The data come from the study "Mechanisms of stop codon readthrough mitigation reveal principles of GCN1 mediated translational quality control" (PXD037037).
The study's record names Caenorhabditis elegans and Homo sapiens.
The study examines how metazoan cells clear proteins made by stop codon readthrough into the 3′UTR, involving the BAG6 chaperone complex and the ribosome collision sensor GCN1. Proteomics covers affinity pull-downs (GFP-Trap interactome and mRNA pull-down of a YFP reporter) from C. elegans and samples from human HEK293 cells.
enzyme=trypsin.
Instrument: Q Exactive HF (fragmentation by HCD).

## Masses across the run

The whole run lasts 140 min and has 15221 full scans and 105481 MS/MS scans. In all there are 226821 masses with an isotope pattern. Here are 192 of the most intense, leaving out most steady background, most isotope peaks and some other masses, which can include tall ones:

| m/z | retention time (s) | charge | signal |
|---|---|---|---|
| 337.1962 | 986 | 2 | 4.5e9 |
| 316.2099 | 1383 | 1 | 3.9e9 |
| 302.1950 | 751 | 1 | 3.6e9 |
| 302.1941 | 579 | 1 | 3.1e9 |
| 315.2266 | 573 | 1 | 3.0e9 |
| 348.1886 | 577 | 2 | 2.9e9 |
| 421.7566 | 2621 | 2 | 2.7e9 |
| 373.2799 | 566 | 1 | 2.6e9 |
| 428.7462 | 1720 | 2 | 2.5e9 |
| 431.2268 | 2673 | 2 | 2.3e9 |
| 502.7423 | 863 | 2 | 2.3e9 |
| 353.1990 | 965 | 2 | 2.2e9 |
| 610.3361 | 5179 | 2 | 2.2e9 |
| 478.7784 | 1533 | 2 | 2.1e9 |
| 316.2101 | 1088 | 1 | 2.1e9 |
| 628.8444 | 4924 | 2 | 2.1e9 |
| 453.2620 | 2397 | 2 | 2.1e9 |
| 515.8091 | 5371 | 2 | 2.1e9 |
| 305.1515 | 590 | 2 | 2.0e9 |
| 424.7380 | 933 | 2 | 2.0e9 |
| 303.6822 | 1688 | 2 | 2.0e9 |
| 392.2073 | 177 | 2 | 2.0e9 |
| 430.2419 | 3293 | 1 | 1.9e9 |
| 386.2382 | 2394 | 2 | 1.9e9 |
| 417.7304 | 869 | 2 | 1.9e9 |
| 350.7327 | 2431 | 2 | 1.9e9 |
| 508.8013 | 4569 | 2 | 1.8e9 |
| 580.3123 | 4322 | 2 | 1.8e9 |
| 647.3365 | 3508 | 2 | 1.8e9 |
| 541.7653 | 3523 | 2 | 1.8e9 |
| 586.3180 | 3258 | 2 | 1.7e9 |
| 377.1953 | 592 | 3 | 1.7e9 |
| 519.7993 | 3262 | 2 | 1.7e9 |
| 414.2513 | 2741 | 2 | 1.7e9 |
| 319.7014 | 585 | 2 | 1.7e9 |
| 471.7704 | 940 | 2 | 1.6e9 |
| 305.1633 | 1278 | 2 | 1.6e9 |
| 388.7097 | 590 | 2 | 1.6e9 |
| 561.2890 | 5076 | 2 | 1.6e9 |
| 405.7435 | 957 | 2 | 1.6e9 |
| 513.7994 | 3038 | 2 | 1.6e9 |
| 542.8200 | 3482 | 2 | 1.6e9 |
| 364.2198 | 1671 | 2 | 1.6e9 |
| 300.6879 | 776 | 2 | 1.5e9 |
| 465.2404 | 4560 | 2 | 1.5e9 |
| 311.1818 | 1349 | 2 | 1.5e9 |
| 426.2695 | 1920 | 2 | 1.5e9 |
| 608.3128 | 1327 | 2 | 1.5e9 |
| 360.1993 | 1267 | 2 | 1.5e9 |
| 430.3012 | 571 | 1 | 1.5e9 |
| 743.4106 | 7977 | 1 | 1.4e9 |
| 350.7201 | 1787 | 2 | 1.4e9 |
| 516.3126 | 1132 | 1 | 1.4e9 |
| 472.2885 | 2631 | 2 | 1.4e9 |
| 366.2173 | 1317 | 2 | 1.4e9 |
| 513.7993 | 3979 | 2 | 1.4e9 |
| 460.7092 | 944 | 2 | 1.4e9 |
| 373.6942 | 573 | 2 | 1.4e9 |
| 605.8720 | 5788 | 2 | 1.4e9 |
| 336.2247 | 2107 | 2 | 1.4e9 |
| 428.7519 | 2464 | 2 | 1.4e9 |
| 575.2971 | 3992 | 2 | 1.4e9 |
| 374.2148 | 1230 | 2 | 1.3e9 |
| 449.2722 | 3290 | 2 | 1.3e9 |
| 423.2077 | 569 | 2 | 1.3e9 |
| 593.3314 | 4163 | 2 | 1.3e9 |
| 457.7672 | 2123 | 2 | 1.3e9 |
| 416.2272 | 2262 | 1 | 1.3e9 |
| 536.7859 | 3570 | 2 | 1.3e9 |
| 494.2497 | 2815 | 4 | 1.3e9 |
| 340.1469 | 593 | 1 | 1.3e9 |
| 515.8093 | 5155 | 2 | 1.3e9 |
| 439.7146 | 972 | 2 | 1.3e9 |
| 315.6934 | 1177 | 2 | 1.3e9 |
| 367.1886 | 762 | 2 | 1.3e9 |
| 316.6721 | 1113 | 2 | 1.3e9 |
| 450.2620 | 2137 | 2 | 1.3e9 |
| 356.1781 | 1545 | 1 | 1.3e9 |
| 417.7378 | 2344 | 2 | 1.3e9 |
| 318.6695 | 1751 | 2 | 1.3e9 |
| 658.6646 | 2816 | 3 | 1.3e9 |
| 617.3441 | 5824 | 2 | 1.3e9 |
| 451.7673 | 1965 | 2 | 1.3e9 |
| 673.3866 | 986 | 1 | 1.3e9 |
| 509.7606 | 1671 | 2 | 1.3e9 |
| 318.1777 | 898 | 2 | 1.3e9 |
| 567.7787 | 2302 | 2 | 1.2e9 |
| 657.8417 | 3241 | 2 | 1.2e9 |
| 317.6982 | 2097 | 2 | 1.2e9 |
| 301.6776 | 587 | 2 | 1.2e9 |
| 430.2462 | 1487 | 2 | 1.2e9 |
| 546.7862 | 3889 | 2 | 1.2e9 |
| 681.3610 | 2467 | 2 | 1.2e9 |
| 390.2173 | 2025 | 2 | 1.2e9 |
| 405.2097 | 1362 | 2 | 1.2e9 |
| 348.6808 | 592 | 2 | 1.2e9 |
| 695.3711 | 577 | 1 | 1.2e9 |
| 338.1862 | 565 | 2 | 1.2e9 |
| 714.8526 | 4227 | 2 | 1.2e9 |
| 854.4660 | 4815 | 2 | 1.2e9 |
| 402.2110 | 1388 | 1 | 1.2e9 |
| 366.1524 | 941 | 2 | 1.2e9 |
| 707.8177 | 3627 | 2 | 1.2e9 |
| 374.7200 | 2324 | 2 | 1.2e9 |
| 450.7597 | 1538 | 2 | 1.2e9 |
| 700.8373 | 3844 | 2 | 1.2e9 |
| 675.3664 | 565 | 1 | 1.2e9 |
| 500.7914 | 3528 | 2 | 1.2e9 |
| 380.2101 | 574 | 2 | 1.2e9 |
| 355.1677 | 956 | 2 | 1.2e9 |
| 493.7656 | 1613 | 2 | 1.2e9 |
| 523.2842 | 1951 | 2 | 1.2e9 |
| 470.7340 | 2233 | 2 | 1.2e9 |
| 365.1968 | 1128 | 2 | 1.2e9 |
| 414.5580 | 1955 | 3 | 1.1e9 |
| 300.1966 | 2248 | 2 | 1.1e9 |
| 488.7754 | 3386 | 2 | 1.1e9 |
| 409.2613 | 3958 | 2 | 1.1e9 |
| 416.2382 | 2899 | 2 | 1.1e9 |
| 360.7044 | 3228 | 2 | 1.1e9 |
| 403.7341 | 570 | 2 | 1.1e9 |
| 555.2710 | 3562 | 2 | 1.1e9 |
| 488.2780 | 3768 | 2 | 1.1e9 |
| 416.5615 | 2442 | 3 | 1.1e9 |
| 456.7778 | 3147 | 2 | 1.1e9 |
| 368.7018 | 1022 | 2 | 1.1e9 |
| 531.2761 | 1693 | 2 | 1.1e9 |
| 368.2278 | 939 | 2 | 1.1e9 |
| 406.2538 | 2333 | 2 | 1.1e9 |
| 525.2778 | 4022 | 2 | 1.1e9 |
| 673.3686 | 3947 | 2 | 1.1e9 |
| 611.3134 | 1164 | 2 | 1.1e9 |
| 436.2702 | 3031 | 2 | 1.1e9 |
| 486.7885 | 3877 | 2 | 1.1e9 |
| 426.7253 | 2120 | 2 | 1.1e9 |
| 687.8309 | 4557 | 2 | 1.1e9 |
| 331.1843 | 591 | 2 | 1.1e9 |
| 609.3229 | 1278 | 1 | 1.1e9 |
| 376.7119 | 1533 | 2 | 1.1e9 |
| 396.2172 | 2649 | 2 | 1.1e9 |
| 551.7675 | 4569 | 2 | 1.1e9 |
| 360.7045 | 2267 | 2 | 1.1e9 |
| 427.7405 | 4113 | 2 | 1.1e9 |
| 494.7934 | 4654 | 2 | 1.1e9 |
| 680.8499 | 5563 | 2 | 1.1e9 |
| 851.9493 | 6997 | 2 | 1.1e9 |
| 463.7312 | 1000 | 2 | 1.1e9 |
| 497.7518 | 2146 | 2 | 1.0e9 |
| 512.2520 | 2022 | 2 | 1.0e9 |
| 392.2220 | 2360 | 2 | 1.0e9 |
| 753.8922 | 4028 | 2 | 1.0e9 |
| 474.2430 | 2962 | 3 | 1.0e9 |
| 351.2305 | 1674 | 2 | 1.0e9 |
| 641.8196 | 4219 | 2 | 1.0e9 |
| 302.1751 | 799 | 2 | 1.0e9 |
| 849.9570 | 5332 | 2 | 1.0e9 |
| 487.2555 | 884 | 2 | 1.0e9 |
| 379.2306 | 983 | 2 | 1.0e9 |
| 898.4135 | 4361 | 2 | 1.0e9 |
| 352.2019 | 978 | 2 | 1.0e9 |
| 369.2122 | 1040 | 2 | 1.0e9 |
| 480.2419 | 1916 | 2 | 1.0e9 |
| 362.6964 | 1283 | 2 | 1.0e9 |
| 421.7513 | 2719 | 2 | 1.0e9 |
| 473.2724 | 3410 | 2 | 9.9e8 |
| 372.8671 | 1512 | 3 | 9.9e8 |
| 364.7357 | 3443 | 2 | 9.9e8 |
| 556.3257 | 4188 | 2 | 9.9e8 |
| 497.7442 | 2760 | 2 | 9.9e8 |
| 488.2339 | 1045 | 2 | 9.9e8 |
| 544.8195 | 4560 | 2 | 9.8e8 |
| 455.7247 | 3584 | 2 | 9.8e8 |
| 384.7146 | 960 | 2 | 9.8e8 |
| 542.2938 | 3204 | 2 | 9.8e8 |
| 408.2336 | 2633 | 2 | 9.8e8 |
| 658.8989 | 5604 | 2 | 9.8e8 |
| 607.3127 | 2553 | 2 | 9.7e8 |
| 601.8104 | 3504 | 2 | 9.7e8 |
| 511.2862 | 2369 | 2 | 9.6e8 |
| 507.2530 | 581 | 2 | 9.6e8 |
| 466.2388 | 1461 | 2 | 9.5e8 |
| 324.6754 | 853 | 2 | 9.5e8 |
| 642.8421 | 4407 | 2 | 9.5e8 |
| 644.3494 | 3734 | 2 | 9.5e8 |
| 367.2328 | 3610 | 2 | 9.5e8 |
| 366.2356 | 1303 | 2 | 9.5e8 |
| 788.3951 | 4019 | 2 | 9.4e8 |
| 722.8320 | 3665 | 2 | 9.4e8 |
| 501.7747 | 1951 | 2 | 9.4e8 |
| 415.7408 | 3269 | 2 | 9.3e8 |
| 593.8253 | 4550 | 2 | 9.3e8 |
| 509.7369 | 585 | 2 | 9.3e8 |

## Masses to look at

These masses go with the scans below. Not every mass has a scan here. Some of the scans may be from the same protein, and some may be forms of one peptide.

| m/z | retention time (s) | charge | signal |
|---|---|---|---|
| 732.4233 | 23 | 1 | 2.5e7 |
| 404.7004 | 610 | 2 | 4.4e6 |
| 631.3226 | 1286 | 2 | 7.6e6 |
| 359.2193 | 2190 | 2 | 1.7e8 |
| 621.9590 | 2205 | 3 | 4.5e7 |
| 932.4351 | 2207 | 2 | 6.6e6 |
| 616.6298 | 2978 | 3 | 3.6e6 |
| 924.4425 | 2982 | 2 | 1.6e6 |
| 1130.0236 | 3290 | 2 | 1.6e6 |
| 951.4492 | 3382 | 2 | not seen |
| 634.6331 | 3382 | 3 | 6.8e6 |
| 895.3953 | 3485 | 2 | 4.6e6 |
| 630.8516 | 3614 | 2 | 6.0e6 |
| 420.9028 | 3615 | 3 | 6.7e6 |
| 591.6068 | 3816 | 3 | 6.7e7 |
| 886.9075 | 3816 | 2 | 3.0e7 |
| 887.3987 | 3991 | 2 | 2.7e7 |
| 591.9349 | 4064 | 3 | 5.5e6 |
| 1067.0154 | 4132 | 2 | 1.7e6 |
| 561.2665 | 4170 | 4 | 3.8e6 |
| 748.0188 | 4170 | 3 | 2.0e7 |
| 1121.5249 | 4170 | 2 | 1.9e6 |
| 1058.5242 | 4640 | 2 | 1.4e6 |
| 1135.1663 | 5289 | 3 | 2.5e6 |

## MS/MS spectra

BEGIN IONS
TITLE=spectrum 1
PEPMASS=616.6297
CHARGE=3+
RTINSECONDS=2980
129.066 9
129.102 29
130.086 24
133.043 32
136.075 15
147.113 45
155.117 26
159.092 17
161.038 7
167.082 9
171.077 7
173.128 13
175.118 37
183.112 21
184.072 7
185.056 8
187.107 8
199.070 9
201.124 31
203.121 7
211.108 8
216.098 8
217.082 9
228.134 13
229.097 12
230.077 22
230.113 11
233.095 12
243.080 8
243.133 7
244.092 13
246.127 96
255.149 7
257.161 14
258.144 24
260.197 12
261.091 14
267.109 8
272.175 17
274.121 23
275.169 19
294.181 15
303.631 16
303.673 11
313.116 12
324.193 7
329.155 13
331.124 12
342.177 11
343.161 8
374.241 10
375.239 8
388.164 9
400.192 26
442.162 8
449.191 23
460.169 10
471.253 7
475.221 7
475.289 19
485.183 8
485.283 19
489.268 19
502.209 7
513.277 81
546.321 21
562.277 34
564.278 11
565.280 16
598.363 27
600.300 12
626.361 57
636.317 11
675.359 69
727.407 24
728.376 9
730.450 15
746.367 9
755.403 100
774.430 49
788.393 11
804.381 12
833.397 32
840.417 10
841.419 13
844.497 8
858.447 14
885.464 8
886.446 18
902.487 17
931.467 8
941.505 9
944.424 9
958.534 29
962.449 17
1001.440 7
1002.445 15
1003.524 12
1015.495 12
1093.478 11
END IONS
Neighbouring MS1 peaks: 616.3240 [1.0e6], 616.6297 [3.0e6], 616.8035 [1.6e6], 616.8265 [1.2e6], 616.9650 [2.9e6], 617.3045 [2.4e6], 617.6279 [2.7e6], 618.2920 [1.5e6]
Call: RGDALIEMESEQDVQK - 99%
Source protein: G-rich sequence factor 1 (GRSF1, Q12849, Homo sapiens)
Marked peaks: 129.102 (y1-H2O+), 130.086 (y1-NH3+), 147.113 (y1+), 244.092 (internal GDA), 257.161 (y2-H2O+), 258.144 (y2-NH3+), 275.169 (y2+), 329.155 (b3+), 343.161 (internal QDV), 374.241 (y3+), 400.192 (b4+), 460.169 (internal SEQD), 471.253 (y4-H2O+), 485.283 (a5+), 489.268 (y4+), 513.277 (b5+), 598.363 (a6+), 600.300 (y5-NH3+), 626.361 (b6+), 727.407 (a7+), 746.367 (y6+), 755.403 (b7+), 833.397 (y7+), 858.447 (a8+), 886.446 (b8+), 944.424 (y8-H2O+), 962.449 (y8+), 1015.495 (b9+), 1093.478 (y9+)

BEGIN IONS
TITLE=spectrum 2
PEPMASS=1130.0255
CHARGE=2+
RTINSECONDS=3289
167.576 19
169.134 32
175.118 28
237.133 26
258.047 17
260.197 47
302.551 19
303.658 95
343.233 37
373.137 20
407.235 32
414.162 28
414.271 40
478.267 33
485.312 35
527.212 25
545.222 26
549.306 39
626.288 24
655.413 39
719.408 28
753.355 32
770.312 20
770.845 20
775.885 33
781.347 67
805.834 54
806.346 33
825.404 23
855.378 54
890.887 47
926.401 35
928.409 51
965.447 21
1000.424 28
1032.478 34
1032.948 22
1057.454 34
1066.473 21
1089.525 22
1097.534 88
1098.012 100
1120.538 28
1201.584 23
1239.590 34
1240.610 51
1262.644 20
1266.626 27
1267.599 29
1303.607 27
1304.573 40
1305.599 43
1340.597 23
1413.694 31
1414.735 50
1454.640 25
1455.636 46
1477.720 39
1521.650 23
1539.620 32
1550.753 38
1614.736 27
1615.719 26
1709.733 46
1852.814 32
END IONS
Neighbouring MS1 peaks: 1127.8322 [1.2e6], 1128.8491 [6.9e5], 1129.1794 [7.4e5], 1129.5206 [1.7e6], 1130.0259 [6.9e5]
Call: ATGEADVHFETHEDAVAAM(ox)LK at M+1 - 99%
Source protein: G-rich sequence factor 1 (GRSF1, Q12849, Homo sapiens)
Marked peaks: 260.197 (y2+), 343.233 (y3-CH4SO+), 407.235 (y3+), 414.271 (y4-CH4SO+), 478.267 (y4+), 527.212 (b6-H2O+), 545.222 (b6+), 549.306 (y5+), 626.288 (b7-H2O+), 655.413 (y7-CH4SO+), 719.408 (y7+), 770.312 (b14++), 781.347 (b8+), 805.834 (b15++), 855.378 (b16++), 890.887 (b17++), 926.401 (b18++), 928.409 (b9+), 1057.454 (b10+), 1120.538 (parent-H2O++), 1201.584 (y11+), 1266.626 (y12-CH4SO+), 1413.694 (y13-CH4SO+), 1477.720 (y13+), 1521.650 (b14-H2O+), 1539.620 (b14+), 1550.753 (y14-CH4SO+), 1614.736 (y14+), 1709.733 (b16+)

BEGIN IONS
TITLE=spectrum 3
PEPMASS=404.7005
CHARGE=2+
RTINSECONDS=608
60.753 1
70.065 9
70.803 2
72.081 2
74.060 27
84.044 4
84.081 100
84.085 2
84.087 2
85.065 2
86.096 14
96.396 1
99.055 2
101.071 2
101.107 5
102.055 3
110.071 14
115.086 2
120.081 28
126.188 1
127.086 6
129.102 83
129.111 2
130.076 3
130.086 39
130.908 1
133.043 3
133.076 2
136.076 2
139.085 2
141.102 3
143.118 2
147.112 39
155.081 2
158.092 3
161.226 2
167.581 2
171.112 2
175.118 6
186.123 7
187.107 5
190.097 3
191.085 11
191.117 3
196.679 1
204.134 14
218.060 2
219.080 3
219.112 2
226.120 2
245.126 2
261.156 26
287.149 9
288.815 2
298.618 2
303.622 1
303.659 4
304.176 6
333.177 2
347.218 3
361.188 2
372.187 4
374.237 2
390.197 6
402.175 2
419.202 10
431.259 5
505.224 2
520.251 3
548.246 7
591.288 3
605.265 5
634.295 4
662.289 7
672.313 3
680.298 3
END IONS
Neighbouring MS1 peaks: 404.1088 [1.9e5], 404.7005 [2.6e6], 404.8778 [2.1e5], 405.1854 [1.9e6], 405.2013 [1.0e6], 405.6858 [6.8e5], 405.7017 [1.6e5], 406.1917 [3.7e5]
Call: FRDEGGK - 98%
Source protein: ADP/ATP translocase 3 (SLC25A6, P12236, Homo sapiens)
Marked peaks: 84.044 (immonium E-H2O), 84.081 (immonium K-NH3), 101.107 (immonium K), 102.055 (immonium E), 120.081 (immonium F), 129.102 (y1-H2O+), 129.111 (immonium R), 130.086 (y1-NH3+), 147.112 (y1+), 186.123 (y2-H2O+), 187.107 (y2-NH3+), 204.134 (y2+), 261.156 (y3+), 287.149 (b2-NH3+), 304.176 (b2+), 372.187 (y4-H2O+), 390.197 (y4+), 402.175 (b3-NH3+), 419.202 (b3+), 505.224 (y5+), 520.251 (a4+), 548.246 (b4+), 605.265 (b5+), 634.295 (a6+), 662.289 (b6+)

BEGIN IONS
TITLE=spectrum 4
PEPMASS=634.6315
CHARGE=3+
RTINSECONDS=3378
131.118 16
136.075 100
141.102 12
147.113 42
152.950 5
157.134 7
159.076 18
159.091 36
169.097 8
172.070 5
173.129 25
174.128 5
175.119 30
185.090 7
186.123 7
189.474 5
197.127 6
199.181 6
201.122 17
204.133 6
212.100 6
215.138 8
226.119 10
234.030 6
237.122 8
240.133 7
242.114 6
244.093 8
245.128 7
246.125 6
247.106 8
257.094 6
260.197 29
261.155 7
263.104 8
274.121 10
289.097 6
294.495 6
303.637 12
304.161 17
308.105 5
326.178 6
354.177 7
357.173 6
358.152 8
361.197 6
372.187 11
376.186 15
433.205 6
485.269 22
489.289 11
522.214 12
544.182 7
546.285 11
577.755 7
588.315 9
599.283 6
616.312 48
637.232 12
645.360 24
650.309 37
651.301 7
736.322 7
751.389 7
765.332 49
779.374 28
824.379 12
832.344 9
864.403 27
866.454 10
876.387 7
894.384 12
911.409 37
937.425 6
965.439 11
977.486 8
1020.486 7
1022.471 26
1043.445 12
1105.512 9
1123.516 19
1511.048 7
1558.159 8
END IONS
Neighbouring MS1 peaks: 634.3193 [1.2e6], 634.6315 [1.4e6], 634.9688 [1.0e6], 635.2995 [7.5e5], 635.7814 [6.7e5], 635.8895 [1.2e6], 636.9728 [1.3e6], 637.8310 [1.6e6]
Call: KGADIMYTGTVDC(cam)WR(cit)K - 90%
Source protein: ADP/ATP translocase 3 (SLC25A6, P12236, Homo sapiens) (or a close relative)
Marked peaks: 136.075 (immonium Y), 147.113 (y1+), 159.076 (internal TG), 159.091 (immonium W), 169.097 (b2-NH3+), 173.129 (internal TV-CO), 186.123 (b2+), 201.122 (internal TV), 240.133 (b3-NH3+), 244.093 (internal GAD), 354.177 (b4-H2O+), 357.173 (internal GADI), 372.187 (b4+), 485.269 (b5+), 588.315 (a6+), 599.283 (b6-NH3+), 616.312 (b6+), 650.309 (y4+), 765.332 (y5+), 779.374 (b7+), 864.403 (y6+), 965.439 (y7+), 1020.486 (b10-H2O+), 1022.471 (y8+), 1105.512 (y9-H2O+), 1123.516 (y9+)

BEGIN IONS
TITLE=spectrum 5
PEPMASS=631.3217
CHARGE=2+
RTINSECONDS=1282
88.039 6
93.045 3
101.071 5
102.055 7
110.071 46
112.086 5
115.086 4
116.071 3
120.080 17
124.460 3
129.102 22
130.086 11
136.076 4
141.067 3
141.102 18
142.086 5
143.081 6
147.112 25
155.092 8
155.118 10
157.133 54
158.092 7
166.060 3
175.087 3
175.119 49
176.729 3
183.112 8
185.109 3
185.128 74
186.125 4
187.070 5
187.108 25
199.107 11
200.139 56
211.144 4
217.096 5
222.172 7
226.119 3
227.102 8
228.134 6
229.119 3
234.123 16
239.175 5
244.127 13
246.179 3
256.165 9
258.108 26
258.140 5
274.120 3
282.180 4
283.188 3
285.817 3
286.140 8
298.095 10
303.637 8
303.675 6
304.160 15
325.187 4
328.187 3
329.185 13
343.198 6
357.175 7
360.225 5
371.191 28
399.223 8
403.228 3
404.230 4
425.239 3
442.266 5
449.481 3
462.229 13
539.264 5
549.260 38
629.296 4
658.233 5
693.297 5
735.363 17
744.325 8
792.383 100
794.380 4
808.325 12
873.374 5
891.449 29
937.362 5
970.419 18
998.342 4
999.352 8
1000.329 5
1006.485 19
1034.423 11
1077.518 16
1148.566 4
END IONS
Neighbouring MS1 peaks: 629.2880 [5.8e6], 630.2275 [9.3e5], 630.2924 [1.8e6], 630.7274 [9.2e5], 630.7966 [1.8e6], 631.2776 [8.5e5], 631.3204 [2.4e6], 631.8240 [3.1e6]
Call: LAADVGK(cm)SGTER - 75%
Source protein: ADP/ATP translocase 3 (SLC25A6, P12236, Homo sapiens), if the peptide is right
Marked peaks: 88.039 (immonium D), 102.055 (immonium E), 112.086 (immonium R-NH3), 115.086 (internal AA-CO), 143.081 (internal AA), 157.133 (a2+), 158.092 (y1-NH3+), 175.119 (y1+), 185.128 (b2+), 187.070 (internal AD), 244.127 (internal GK(cm)), 256.165 (b3+), 258.108 (internal AAD), 286.140 (internal ADV), 304.160 (y2+), 343.198 (a4+), 357.175 (internal AADV), 371.191 (b4+), 462.229 (y4+), 539.264 (y10++), 549.260 (y5+), 735.363 (y6+), 792.383 (y7+), 891.449 (y8+), 1006.485 (y9+), 1077.518 (y10+), 1148.566 (y11+)

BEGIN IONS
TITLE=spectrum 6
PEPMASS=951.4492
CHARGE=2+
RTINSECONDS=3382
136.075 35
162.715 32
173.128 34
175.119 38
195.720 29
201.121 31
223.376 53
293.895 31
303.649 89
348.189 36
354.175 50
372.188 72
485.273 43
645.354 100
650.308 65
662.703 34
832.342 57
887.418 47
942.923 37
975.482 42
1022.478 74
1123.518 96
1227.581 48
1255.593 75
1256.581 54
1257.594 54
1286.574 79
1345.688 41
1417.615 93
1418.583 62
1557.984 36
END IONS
Call: KGADIMYTGTVDC(cam)WR(cit)K - 35%
Source protein: ADP/ATP translocase 3 (SLC25A6, P12236, Homo sapiens) (or a close relative), if the peptide is right
Marked peaks: 136.075 (immonium Y), 354.175 (b4-H2O+), 372.188 (b4+), 485.273 (b5+), 650.308 (y4+), 887.418 (y15++), 942.923 (parent-NH3++), 1022.478 (y8+), 1123.518 (y9+), 1286.574 (y10+), 1417.615 (y11+)

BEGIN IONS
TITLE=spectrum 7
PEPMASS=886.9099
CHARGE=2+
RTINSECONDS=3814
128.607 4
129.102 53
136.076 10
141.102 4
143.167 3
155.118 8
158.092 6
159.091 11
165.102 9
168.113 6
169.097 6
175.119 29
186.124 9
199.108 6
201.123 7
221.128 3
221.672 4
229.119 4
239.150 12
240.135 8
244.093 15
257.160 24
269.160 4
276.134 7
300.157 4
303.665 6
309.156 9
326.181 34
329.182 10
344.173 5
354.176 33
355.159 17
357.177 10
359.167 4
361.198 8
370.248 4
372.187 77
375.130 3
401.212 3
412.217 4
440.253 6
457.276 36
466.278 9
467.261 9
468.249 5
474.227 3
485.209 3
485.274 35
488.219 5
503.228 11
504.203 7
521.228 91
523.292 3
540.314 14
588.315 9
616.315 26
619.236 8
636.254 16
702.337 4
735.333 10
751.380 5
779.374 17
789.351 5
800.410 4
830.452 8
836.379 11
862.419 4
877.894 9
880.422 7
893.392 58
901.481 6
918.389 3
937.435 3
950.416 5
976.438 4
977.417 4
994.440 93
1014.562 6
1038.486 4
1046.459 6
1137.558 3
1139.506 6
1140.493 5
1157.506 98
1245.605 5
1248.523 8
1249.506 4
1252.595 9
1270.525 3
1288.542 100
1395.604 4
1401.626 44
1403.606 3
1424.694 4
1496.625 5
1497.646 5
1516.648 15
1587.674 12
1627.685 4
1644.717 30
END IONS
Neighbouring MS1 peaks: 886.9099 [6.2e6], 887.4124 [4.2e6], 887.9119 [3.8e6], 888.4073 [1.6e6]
Compared with scan 4, this peptide measures about 129.07 Da lighter. The peaks in common include that scan's b2+, b4+, b5+, b6+ and b7+. Moved by the same mass: that scan's y5+ to 636.254 (y4+ here), y6+ to 735.333 (y5+ here), y7+ to 836.379 (y6+ here), y8+ to 893.392 (y7+ here), y9+ to 994.440 (y8+ here).
Call: KGADIMYTGTVDC(cam)WR - 99%
Source protein: ADP/ATP translocase 3 (SLC25A6, P12236, Homo sapiens) (or a close relative)
Marked peaks: 136.076 (immonium Y), 158.092 (y1-NH3+), 159.091 (immonium W), 168.113 (b2-H2O+), 169.097 (b2-NH3+), 175.119 (y1+), 186.124 (b2+), 201.123 (internal TV), 229.119 (internal DI), 239.150 (b3-H2O+), 240.135 (b3-NH3+), 244.093 (internal GAD), 257.160 (b3+), 300.157 (internal ADI), 344.173 (y2-NH3+), 354.176 (b4-H2O+), 355.159 (b4-NH3+), 357.177 (internal GADI), 361.198 (y2+), 372.187 (b4+), 375.130 (internal VDC(cam)), 457.276 (a5+), 467.261 (b5-H2O+), 468.249 (b5-NH3+), 485.274 (b5+), 504.203 (y3-NH3+), 521.228 (y3+), 588.315 (a6+), 616.315 (b6+), 619.236 (y4-NH3+), 636.254 (y4+), 735.333 (y5+), 751.380 (a7+), 779.374 (b7+), 836.379 (y6+), 862.419 (b8-H2O+), 877.894 (parent-H2O++), 880.422 (b8+), 893.392 (y7+), 937.435 (b9+), 976.438 (y8-H2O+), 977.417 (y8-NH3+), 994.440 (y8+), 1038.486 (b10+), 1137.558 (b11+), 1139.506 (y9-H2O+), 1140.493 (y9-NH3+), 1157.506 (y9+), 1252.595 (b12+), 1270.525 (y10-H2O+), 1288.542 (y10+), 1395.604 (b13-NH3+), 1401.626 (y11+), 1516.648 (y12+), 1587.674 (y13+), 1627.685 (y14-NH3+), 1644.717 (y14+)

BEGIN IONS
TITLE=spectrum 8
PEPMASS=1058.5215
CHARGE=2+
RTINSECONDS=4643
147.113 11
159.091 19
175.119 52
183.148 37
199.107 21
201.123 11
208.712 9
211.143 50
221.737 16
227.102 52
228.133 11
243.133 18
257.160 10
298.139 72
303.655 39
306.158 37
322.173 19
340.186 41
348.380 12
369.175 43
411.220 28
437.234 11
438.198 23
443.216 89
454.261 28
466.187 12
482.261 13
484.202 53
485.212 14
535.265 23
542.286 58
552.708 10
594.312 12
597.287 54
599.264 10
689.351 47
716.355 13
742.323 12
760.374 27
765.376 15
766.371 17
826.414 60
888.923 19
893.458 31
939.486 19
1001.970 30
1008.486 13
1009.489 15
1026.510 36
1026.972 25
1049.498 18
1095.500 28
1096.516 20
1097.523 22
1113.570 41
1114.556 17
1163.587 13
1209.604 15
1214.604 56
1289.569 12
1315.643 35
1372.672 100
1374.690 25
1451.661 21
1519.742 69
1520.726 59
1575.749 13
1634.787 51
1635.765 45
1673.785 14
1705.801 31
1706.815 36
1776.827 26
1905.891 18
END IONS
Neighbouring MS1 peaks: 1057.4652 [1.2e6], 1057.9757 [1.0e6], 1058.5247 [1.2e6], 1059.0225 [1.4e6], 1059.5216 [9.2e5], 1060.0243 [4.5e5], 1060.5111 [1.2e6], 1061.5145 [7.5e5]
Call: LPEAADFGTTSSLHFVHMR - 90%
Source protein: G-rich sequence factor 1 (GRSF1, Q12849, Homo sapiens)
Marked peaks: 175.119 (y1+), 183.148 (a2+), 199.107 (internal PE-CO), 201.123 (internal SL), 211.143 (b2+), 227.102 (internal PE), 298.139 (internal PEA), 306.158 (y2+), 322.173 (b3-H2O+), 340.186 (b3+), 369.175 (internal PEAA), 411.220 (b4+), 443.216 (y3+), 454.261 (a5+), 482.261 (b5+), 484.202 (internal PEAAD), 542.286 (y4+), 597.287 (b6+), 689.351 (y5+), 760.374 (y13++), 826.414 (y6+), 888.923 (y16++), 939.486 (y7+), 1001.970 (y18++), 1009.489 (y8-NH3+), 1049.498 (parent-H2O++), 1096.516 (y9-NH3+), 1097.523 (y9-NH3+ M+1), 1113.570 (y9+), 1214.604 (y10+), 1315.643 (y11+), 1372.672 (y12+), 1519.742 (y13+), 1634.787 (y14+), 1673.785 (b16+), 1705.801 (y15+), 1706.815 (y15+ M+1), 1776.827 (y16+), 1905.891 (y17+)

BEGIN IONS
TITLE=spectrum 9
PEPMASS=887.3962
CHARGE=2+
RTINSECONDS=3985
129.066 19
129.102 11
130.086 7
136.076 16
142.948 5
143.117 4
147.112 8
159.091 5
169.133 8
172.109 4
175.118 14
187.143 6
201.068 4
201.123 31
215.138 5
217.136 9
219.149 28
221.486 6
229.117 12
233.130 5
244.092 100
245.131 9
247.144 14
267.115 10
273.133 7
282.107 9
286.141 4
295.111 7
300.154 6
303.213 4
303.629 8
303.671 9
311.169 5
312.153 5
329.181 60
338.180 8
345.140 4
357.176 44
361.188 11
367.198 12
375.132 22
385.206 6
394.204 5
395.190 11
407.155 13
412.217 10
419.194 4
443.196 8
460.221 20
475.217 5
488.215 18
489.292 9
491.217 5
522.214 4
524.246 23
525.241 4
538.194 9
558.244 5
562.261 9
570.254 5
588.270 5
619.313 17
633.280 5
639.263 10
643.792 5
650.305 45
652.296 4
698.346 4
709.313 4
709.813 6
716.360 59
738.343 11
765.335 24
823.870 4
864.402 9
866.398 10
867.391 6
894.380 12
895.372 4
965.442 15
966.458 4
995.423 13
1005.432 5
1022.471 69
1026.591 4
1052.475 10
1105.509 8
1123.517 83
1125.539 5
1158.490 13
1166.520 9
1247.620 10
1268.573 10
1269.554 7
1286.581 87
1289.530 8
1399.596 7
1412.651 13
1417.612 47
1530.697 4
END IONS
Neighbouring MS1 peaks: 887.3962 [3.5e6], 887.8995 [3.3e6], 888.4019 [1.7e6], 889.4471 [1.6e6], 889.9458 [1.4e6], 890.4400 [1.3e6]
Call: no peptide assigned

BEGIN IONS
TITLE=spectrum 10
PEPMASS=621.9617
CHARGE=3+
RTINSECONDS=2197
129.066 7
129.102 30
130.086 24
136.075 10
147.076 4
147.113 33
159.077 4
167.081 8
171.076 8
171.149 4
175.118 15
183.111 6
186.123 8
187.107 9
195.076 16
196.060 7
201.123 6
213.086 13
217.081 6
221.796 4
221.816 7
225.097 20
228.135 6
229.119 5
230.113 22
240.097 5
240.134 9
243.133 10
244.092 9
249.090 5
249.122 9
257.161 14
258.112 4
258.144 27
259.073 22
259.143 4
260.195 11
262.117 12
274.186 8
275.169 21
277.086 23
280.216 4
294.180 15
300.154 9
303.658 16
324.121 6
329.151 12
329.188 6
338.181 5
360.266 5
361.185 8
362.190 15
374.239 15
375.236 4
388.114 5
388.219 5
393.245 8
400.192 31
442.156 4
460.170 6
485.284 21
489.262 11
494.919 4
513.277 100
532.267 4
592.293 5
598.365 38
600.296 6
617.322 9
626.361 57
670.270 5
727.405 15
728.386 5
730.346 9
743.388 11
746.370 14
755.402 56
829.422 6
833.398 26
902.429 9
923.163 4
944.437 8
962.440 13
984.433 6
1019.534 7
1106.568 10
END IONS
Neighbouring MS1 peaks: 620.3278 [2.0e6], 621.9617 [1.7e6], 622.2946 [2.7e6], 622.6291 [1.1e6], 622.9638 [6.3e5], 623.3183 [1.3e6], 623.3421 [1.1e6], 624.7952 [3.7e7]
Against scan 1, the neutral mass is about 16.00 Da heavier. The peaks in common include that scan's b7+, y1+, y2+, y3+, y4+, y6+, y7+ and y8+. Moved by the same mass: that scan's b8+ to 902.429.
Call: RGDALIEM(ox)ESEQDVQK - 99%
Source protein: G-rich sequence factor 1 (GRSF1, Q12849, Homo sapiens)
Marked peaks: 129.102 (y1-H2O+), 130.086 (y1-NH3+), 147.113 (y1+), 217.081 (internal ES), 228.135 (internal VQ), 243.133 (internal IE), 244.092 (internal QD), 249.090 (internal EM(ox)-CO), 257.161 (y2-H2O+), 258.144 (y2-NH3+), 259.073 (internal EM(ox)-H2O), 275.169 (y2+), 277.086 (internal EM(ox)), 300.154 (internal DAL), 329.151 (b3+), 374.239 (y3+), 400.192 (b4+), 485.284 (a5+), 489.262 (y4+), 513.277 (b5+), 598.365 (a6+), 600.296 (y5-NH3+), 617.322 (y5+), 626.361 (b6+), 727.405 (a7+), 746.370 (y6+), 755.402 (b7+), 833.398 (y7+), 902.429 (b8+), 944.437 (y8-H2O+), 962.440 (y8+)

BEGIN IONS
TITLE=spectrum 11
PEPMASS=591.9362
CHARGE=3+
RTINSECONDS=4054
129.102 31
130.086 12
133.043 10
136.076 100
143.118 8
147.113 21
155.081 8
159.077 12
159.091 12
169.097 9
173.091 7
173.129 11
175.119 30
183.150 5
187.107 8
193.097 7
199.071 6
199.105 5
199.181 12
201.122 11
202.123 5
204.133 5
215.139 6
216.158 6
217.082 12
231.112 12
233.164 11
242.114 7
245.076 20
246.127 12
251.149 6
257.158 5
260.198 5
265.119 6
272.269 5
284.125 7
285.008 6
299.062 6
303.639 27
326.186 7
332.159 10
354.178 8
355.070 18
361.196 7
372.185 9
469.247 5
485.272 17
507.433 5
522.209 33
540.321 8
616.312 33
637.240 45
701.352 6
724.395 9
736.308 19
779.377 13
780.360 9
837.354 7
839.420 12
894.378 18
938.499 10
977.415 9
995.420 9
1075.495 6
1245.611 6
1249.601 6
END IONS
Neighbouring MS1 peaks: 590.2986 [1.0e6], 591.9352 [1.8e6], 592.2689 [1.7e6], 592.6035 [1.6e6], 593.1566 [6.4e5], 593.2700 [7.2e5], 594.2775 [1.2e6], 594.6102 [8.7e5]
Call: none found

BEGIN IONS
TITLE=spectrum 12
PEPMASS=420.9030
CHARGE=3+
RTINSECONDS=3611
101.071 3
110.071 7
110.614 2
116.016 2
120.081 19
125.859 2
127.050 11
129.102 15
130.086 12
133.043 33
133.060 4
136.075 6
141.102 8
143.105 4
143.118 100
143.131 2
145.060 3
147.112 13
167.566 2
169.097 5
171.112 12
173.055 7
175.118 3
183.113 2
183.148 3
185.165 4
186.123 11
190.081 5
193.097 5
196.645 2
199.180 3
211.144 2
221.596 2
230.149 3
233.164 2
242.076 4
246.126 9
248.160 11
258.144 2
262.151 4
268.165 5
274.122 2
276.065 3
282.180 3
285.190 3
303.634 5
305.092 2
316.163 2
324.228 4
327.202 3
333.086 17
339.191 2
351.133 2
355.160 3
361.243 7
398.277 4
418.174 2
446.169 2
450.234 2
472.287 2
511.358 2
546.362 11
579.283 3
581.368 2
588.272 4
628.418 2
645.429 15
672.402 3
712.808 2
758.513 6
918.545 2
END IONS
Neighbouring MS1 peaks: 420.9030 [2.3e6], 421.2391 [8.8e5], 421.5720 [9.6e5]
Call: GLGDC(cam)LVK(cam)ITK - 90%
Source protein: ADP/ATP translocase 3 (SLC25A6, P12236, Homo sapiens)
Marked peaks: 129.102 (y1-H2O+), 130.086 (y1-NH3+), 133.043 (immonium C(cam)), 143.118 (a2+), 145.060 (internal GD-CO), 147.112 (y1+), 171.112 (b2+), 173.055 (internal GD), 230.149 (y2-H2O+), 246.126 (internal C(cam)L-CO), 248.160 (y2+), 274.122 (internal C(cam)L), 276.065 (internal DC(cam)), 285.190 (internal VK(cam)), 333.086 (internal GDC(cam)), 361.243 (y3+), 398.277 (internal LVK(cam)), 446.169 (internal LGDC(cam)), 511.358 (internal LVK(cam)I), 546.362 (y4+), 645.429 (y5+), 758.513 (y6+), 918.545 (y7+)

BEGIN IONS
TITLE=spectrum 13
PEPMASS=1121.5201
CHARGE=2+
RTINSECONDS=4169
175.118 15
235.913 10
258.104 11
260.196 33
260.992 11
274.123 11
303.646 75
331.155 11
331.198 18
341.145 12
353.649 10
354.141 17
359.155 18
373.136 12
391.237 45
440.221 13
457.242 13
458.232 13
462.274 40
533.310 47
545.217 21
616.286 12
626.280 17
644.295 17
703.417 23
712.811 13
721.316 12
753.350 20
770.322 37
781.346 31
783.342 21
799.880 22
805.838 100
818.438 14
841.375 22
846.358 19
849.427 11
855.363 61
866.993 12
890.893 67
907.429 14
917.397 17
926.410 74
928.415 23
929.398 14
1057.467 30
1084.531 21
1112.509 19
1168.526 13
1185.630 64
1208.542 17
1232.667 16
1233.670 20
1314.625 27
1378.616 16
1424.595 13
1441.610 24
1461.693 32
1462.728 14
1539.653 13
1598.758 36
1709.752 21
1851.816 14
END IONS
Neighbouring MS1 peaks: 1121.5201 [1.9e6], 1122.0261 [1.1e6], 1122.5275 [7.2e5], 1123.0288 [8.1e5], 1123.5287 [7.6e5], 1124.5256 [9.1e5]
Call: ATGEADVHFETHEDAVAAMLK - 99%
Source protein: G-rich sequence factor 1 (GRSF1, Q12849, Homo sapiens)
Marked peaks: 260.196 (y2+), 274.123 (internal AAM), 341.145 (b4-H2O+), 359.155 (b4+), 373.136 (internal GEAD), 391.237 (y3+), 462.274 (y4+), 533.310 (y5+), 545.217 (b6+), 626.280 (b7-H2O+), 644.295 (b7+), 703.417 (y7+), 712.811 (b13++), 753.350 (a8+), 770.322 (b14++), 781.346 (b8+), 799.880 (y14++), 805.838 (b15++), 818.438 (y8+), 846.358 (b16-H2O++), 849.427 (y15++), 855.363 (b16++), 890.893 (b17++), 917.397 (b18-H2O++), 926.410 (b18++), 928.415 (b9+), 1057.467 (b10+), 1084.531 (y10+), 1112.509 (parent-H2O++), 1314.625 (y12+), 1424.595 (b13+), 1461.693 (y13+), 1539.653 (b14+), 1598.758 (y14+), 1709.752 (b16+), 1851.816 (b18+)

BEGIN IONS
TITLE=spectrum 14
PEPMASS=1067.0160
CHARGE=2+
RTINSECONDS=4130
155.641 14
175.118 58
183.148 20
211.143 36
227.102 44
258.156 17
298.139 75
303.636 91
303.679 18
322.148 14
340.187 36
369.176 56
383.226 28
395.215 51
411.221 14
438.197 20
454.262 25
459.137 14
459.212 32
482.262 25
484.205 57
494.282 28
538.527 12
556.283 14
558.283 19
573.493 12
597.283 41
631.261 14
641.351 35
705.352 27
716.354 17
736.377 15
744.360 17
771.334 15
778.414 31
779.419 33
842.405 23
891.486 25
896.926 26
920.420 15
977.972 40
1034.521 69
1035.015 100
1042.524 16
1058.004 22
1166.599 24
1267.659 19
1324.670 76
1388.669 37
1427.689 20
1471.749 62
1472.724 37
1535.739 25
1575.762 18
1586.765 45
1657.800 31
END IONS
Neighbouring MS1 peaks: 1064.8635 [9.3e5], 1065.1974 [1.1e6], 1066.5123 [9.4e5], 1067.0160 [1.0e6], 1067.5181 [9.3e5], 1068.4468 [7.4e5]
Call: LPEAADFGTTSSLHFVHM(ox)R at M+1 - 99%
Source protein: G-rich sequence factor 1 (GRSF1, Q12849, Homo sapiens)
Marked peaks: 175.118 (y1+), 183.148 (a2+), 211.143 (b2+), 258.156 (y2-CH4SO+), 298.139 (internal PEA), 340.187 (b3+), 369.176 (internal PEAA), 383.226 (a4+), 395.215 (y3-CH4SO+), 411.221 (b4+), 454.262 (a5+), 459.212 (y3+), 482.262 (b5+), 484.205 (internal PEAAD), 494.282 (y4-CH4SO+), 556.283 (y9-H2O++), 558.283 (y4+), 597.283 (b6+), 641.351 (y5-CH4SO+), 705.352 (y5+), 744.360 (b7+), 778.414 (y6-CH4SO+), 779.419 (y6-CH4SO+ M+1), 842.405 (y6+), 896.926 (y16++), 1034.521 (parent-CH4SO++), 1035.015 (parent-CH4SO++ M+1), 1042.524 (y8+), 1058.004 (parent-NH3++), 1166.599 (y10-CH4SO+), 1267.659 (y11-CH4SO+), 1324.670 (y12-CH4SO+), 1388.669 (y12+), 1427.689 (b14+), 1471.749 (y13-CH4SO+), 1535.739 (y13+), 1586.765 (y14-CH4SO+), 1657.800 (y15-CH4SO+)

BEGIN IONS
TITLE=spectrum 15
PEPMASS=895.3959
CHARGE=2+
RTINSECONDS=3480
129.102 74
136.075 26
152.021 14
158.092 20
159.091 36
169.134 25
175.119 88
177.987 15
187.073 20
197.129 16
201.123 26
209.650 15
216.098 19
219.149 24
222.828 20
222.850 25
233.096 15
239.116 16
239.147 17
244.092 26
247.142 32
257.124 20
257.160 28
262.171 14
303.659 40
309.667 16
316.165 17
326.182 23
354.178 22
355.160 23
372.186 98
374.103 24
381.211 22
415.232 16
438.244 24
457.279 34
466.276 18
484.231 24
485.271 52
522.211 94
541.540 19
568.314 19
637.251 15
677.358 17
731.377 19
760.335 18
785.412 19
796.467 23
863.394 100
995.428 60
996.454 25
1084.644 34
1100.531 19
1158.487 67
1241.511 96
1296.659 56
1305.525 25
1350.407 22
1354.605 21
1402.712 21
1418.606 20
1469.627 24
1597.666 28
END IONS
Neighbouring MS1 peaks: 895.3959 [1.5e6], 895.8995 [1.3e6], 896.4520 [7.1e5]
Call: no reliable match

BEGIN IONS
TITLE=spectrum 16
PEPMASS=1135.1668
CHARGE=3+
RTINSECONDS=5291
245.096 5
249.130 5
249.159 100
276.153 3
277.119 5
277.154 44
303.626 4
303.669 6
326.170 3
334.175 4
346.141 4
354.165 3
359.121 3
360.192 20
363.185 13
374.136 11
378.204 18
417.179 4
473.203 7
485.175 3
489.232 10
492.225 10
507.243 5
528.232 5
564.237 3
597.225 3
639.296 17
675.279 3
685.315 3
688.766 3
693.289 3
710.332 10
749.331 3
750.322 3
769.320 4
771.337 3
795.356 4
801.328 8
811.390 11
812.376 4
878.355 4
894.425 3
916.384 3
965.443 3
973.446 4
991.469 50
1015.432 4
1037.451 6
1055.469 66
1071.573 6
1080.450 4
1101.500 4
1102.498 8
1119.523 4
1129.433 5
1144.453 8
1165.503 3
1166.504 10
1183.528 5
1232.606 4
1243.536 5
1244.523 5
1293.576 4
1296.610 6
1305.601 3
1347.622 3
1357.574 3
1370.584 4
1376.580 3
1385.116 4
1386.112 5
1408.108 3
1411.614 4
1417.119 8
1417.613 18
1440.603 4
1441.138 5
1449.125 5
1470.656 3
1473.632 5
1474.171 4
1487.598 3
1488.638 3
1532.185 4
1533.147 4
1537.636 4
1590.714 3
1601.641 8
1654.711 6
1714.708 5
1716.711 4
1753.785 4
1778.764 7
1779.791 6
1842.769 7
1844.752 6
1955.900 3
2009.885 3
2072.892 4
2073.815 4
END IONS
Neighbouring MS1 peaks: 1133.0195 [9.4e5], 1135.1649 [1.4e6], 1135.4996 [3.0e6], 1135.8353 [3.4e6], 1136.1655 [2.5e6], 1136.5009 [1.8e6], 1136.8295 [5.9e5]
Call: YITEPEM(ox)VFEEHEVNEDIQPM(ox)TAFESEK - 99%
Source protein: G-rich sequence factor 1 (GRSF1, Q12849, Homo sapiens)
Marked peaks: 245.096 (internal PM(ox)), 249.159 (a2+), 276.153 (y2+), 277.119 (internal FE), 277.154 (b2+), 346.141 (internal PM(ox)T), 359.121 (internal NED), 360.192 (b3-H2O+), 363.185 (y3+), 374.136 (internal PEM(ox)), 378.204 (b3+), 417.179 (internal PM(ox)TA), 473.203 (internal PEM(ox)V), 489.232 (b4-H2O+), 492.225 (y4+), 507.243 (b4+), 528.232 (y9++), 639.296 (y5+), 693.289 (internal PM(ox)TAFE), 710.332 (y6+), 811.390 (y7+), 991.469 (y9-CH4SO+), 1037.451 (y9-H2O+), 1055.469 (y9+), 1119.523 (y10-CH4SO+), 1165.503 (y10-H2O+), 1166.504 (y10-NH3+), 1183.528 (y10+), 1232.606 (y11-CH4SO+), 1296.610 (y11+), 1417.119 (y24-CH4SO++), 1417.613 (y24-CH4SO++ M+1), 1440.603 (y24-NH3++), 1449.125 (y24++), 1590.714 (y14-CH4SO+), 1654.711 (y14+), 1753.785 (y15+), 1955.900 (y17-CH4SO+)

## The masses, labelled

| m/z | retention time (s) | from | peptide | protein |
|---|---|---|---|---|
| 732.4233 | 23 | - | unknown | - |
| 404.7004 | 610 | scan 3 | FRDEGGK | SLC25A6 |
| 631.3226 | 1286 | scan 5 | LAADVGK(cm)SGTER (uncertain) | SLC25A6, if the peptide is right |
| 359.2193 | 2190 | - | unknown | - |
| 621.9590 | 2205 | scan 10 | RGDALIEM(ox)ESEQDVQK | GRSF1 |
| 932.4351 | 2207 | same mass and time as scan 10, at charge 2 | RGDALIEM(ox)ESEQDVQK | GRSF1 |
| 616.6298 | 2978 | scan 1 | RGDALIEMESEQDVQK | GRSF1 |
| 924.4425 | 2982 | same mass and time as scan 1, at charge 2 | RGDALIEMESEQDVQK | GRSF1 |
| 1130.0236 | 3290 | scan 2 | ATGEADVHFETHEDAVAAM(ox)LK at M+1 | GRSF1 |
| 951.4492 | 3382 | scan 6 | KGADIMYTGTVDC(cam)WR(cit)K (only a guess) | SLC25A6 (or a close relative), if the peptide is right |
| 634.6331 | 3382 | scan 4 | KGADIMYTGTVDC(cam)WR(cit)K | SLC25A6 (or a close relative) |
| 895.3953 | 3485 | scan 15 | unknown | - |
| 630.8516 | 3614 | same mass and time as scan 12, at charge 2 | GLGDC(cam)LVK(cam)ITK | SLC25A6 |
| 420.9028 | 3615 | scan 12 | GLGDC(cam)LVK(cam)ITK | SLC25A6 |
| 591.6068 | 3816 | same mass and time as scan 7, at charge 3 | KGADIMYTGTVDC(cam)WR | SLC25A6 (or a close relative) |
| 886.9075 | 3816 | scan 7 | KGADIMYTGTVDC(cam)WR | SLC25A6 (or a close relative) |
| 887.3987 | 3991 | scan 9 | unknown | - |
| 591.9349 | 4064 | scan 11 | unknown | - |
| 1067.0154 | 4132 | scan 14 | LPEAADFGTTSSLHFVHM(ox)R at M+1 | GRSF1 |
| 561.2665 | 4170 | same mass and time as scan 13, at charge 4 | ATGEADVHFETHEDAVAAMLK | GRSF1 |
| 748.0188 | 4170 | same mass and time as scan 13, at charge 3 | ATGEADVHFETHEDAVAAMLK | GRSF1 |
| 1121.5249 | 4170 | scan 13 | ATGEADVHFETHEDAVAAMLK | GRSF1 |
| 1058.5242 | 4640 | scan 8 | LPEAADFGTTSSLHFVHMR | GRSF1 |
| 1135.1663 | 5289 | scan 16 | YITEPEM(ox)VFEEHEVNEDIQPM(ox)TAFESEK | GRSF1 |

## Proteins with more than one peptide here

- Scans 1, 2, 8, 10, 13, 14 and 16: 4 peptides of G-rich sequence factor 1 (GRSF1, Q12849, Homo sapiens). These scans cover residues 193-208, 349-376, 388-406 and 439-459 of its 480 residues.
- Scans 3, 4, 7 and 12: 4 peptides of ADP/ATP translocase 3 (SLC25A6, P12236, Homo sapiens). These scans cover residues 156-166, 245-260 and 262-268 of its 298 residues. 2 of the peptides could also come from a close relative. Scans 5 and 6 may belong here too.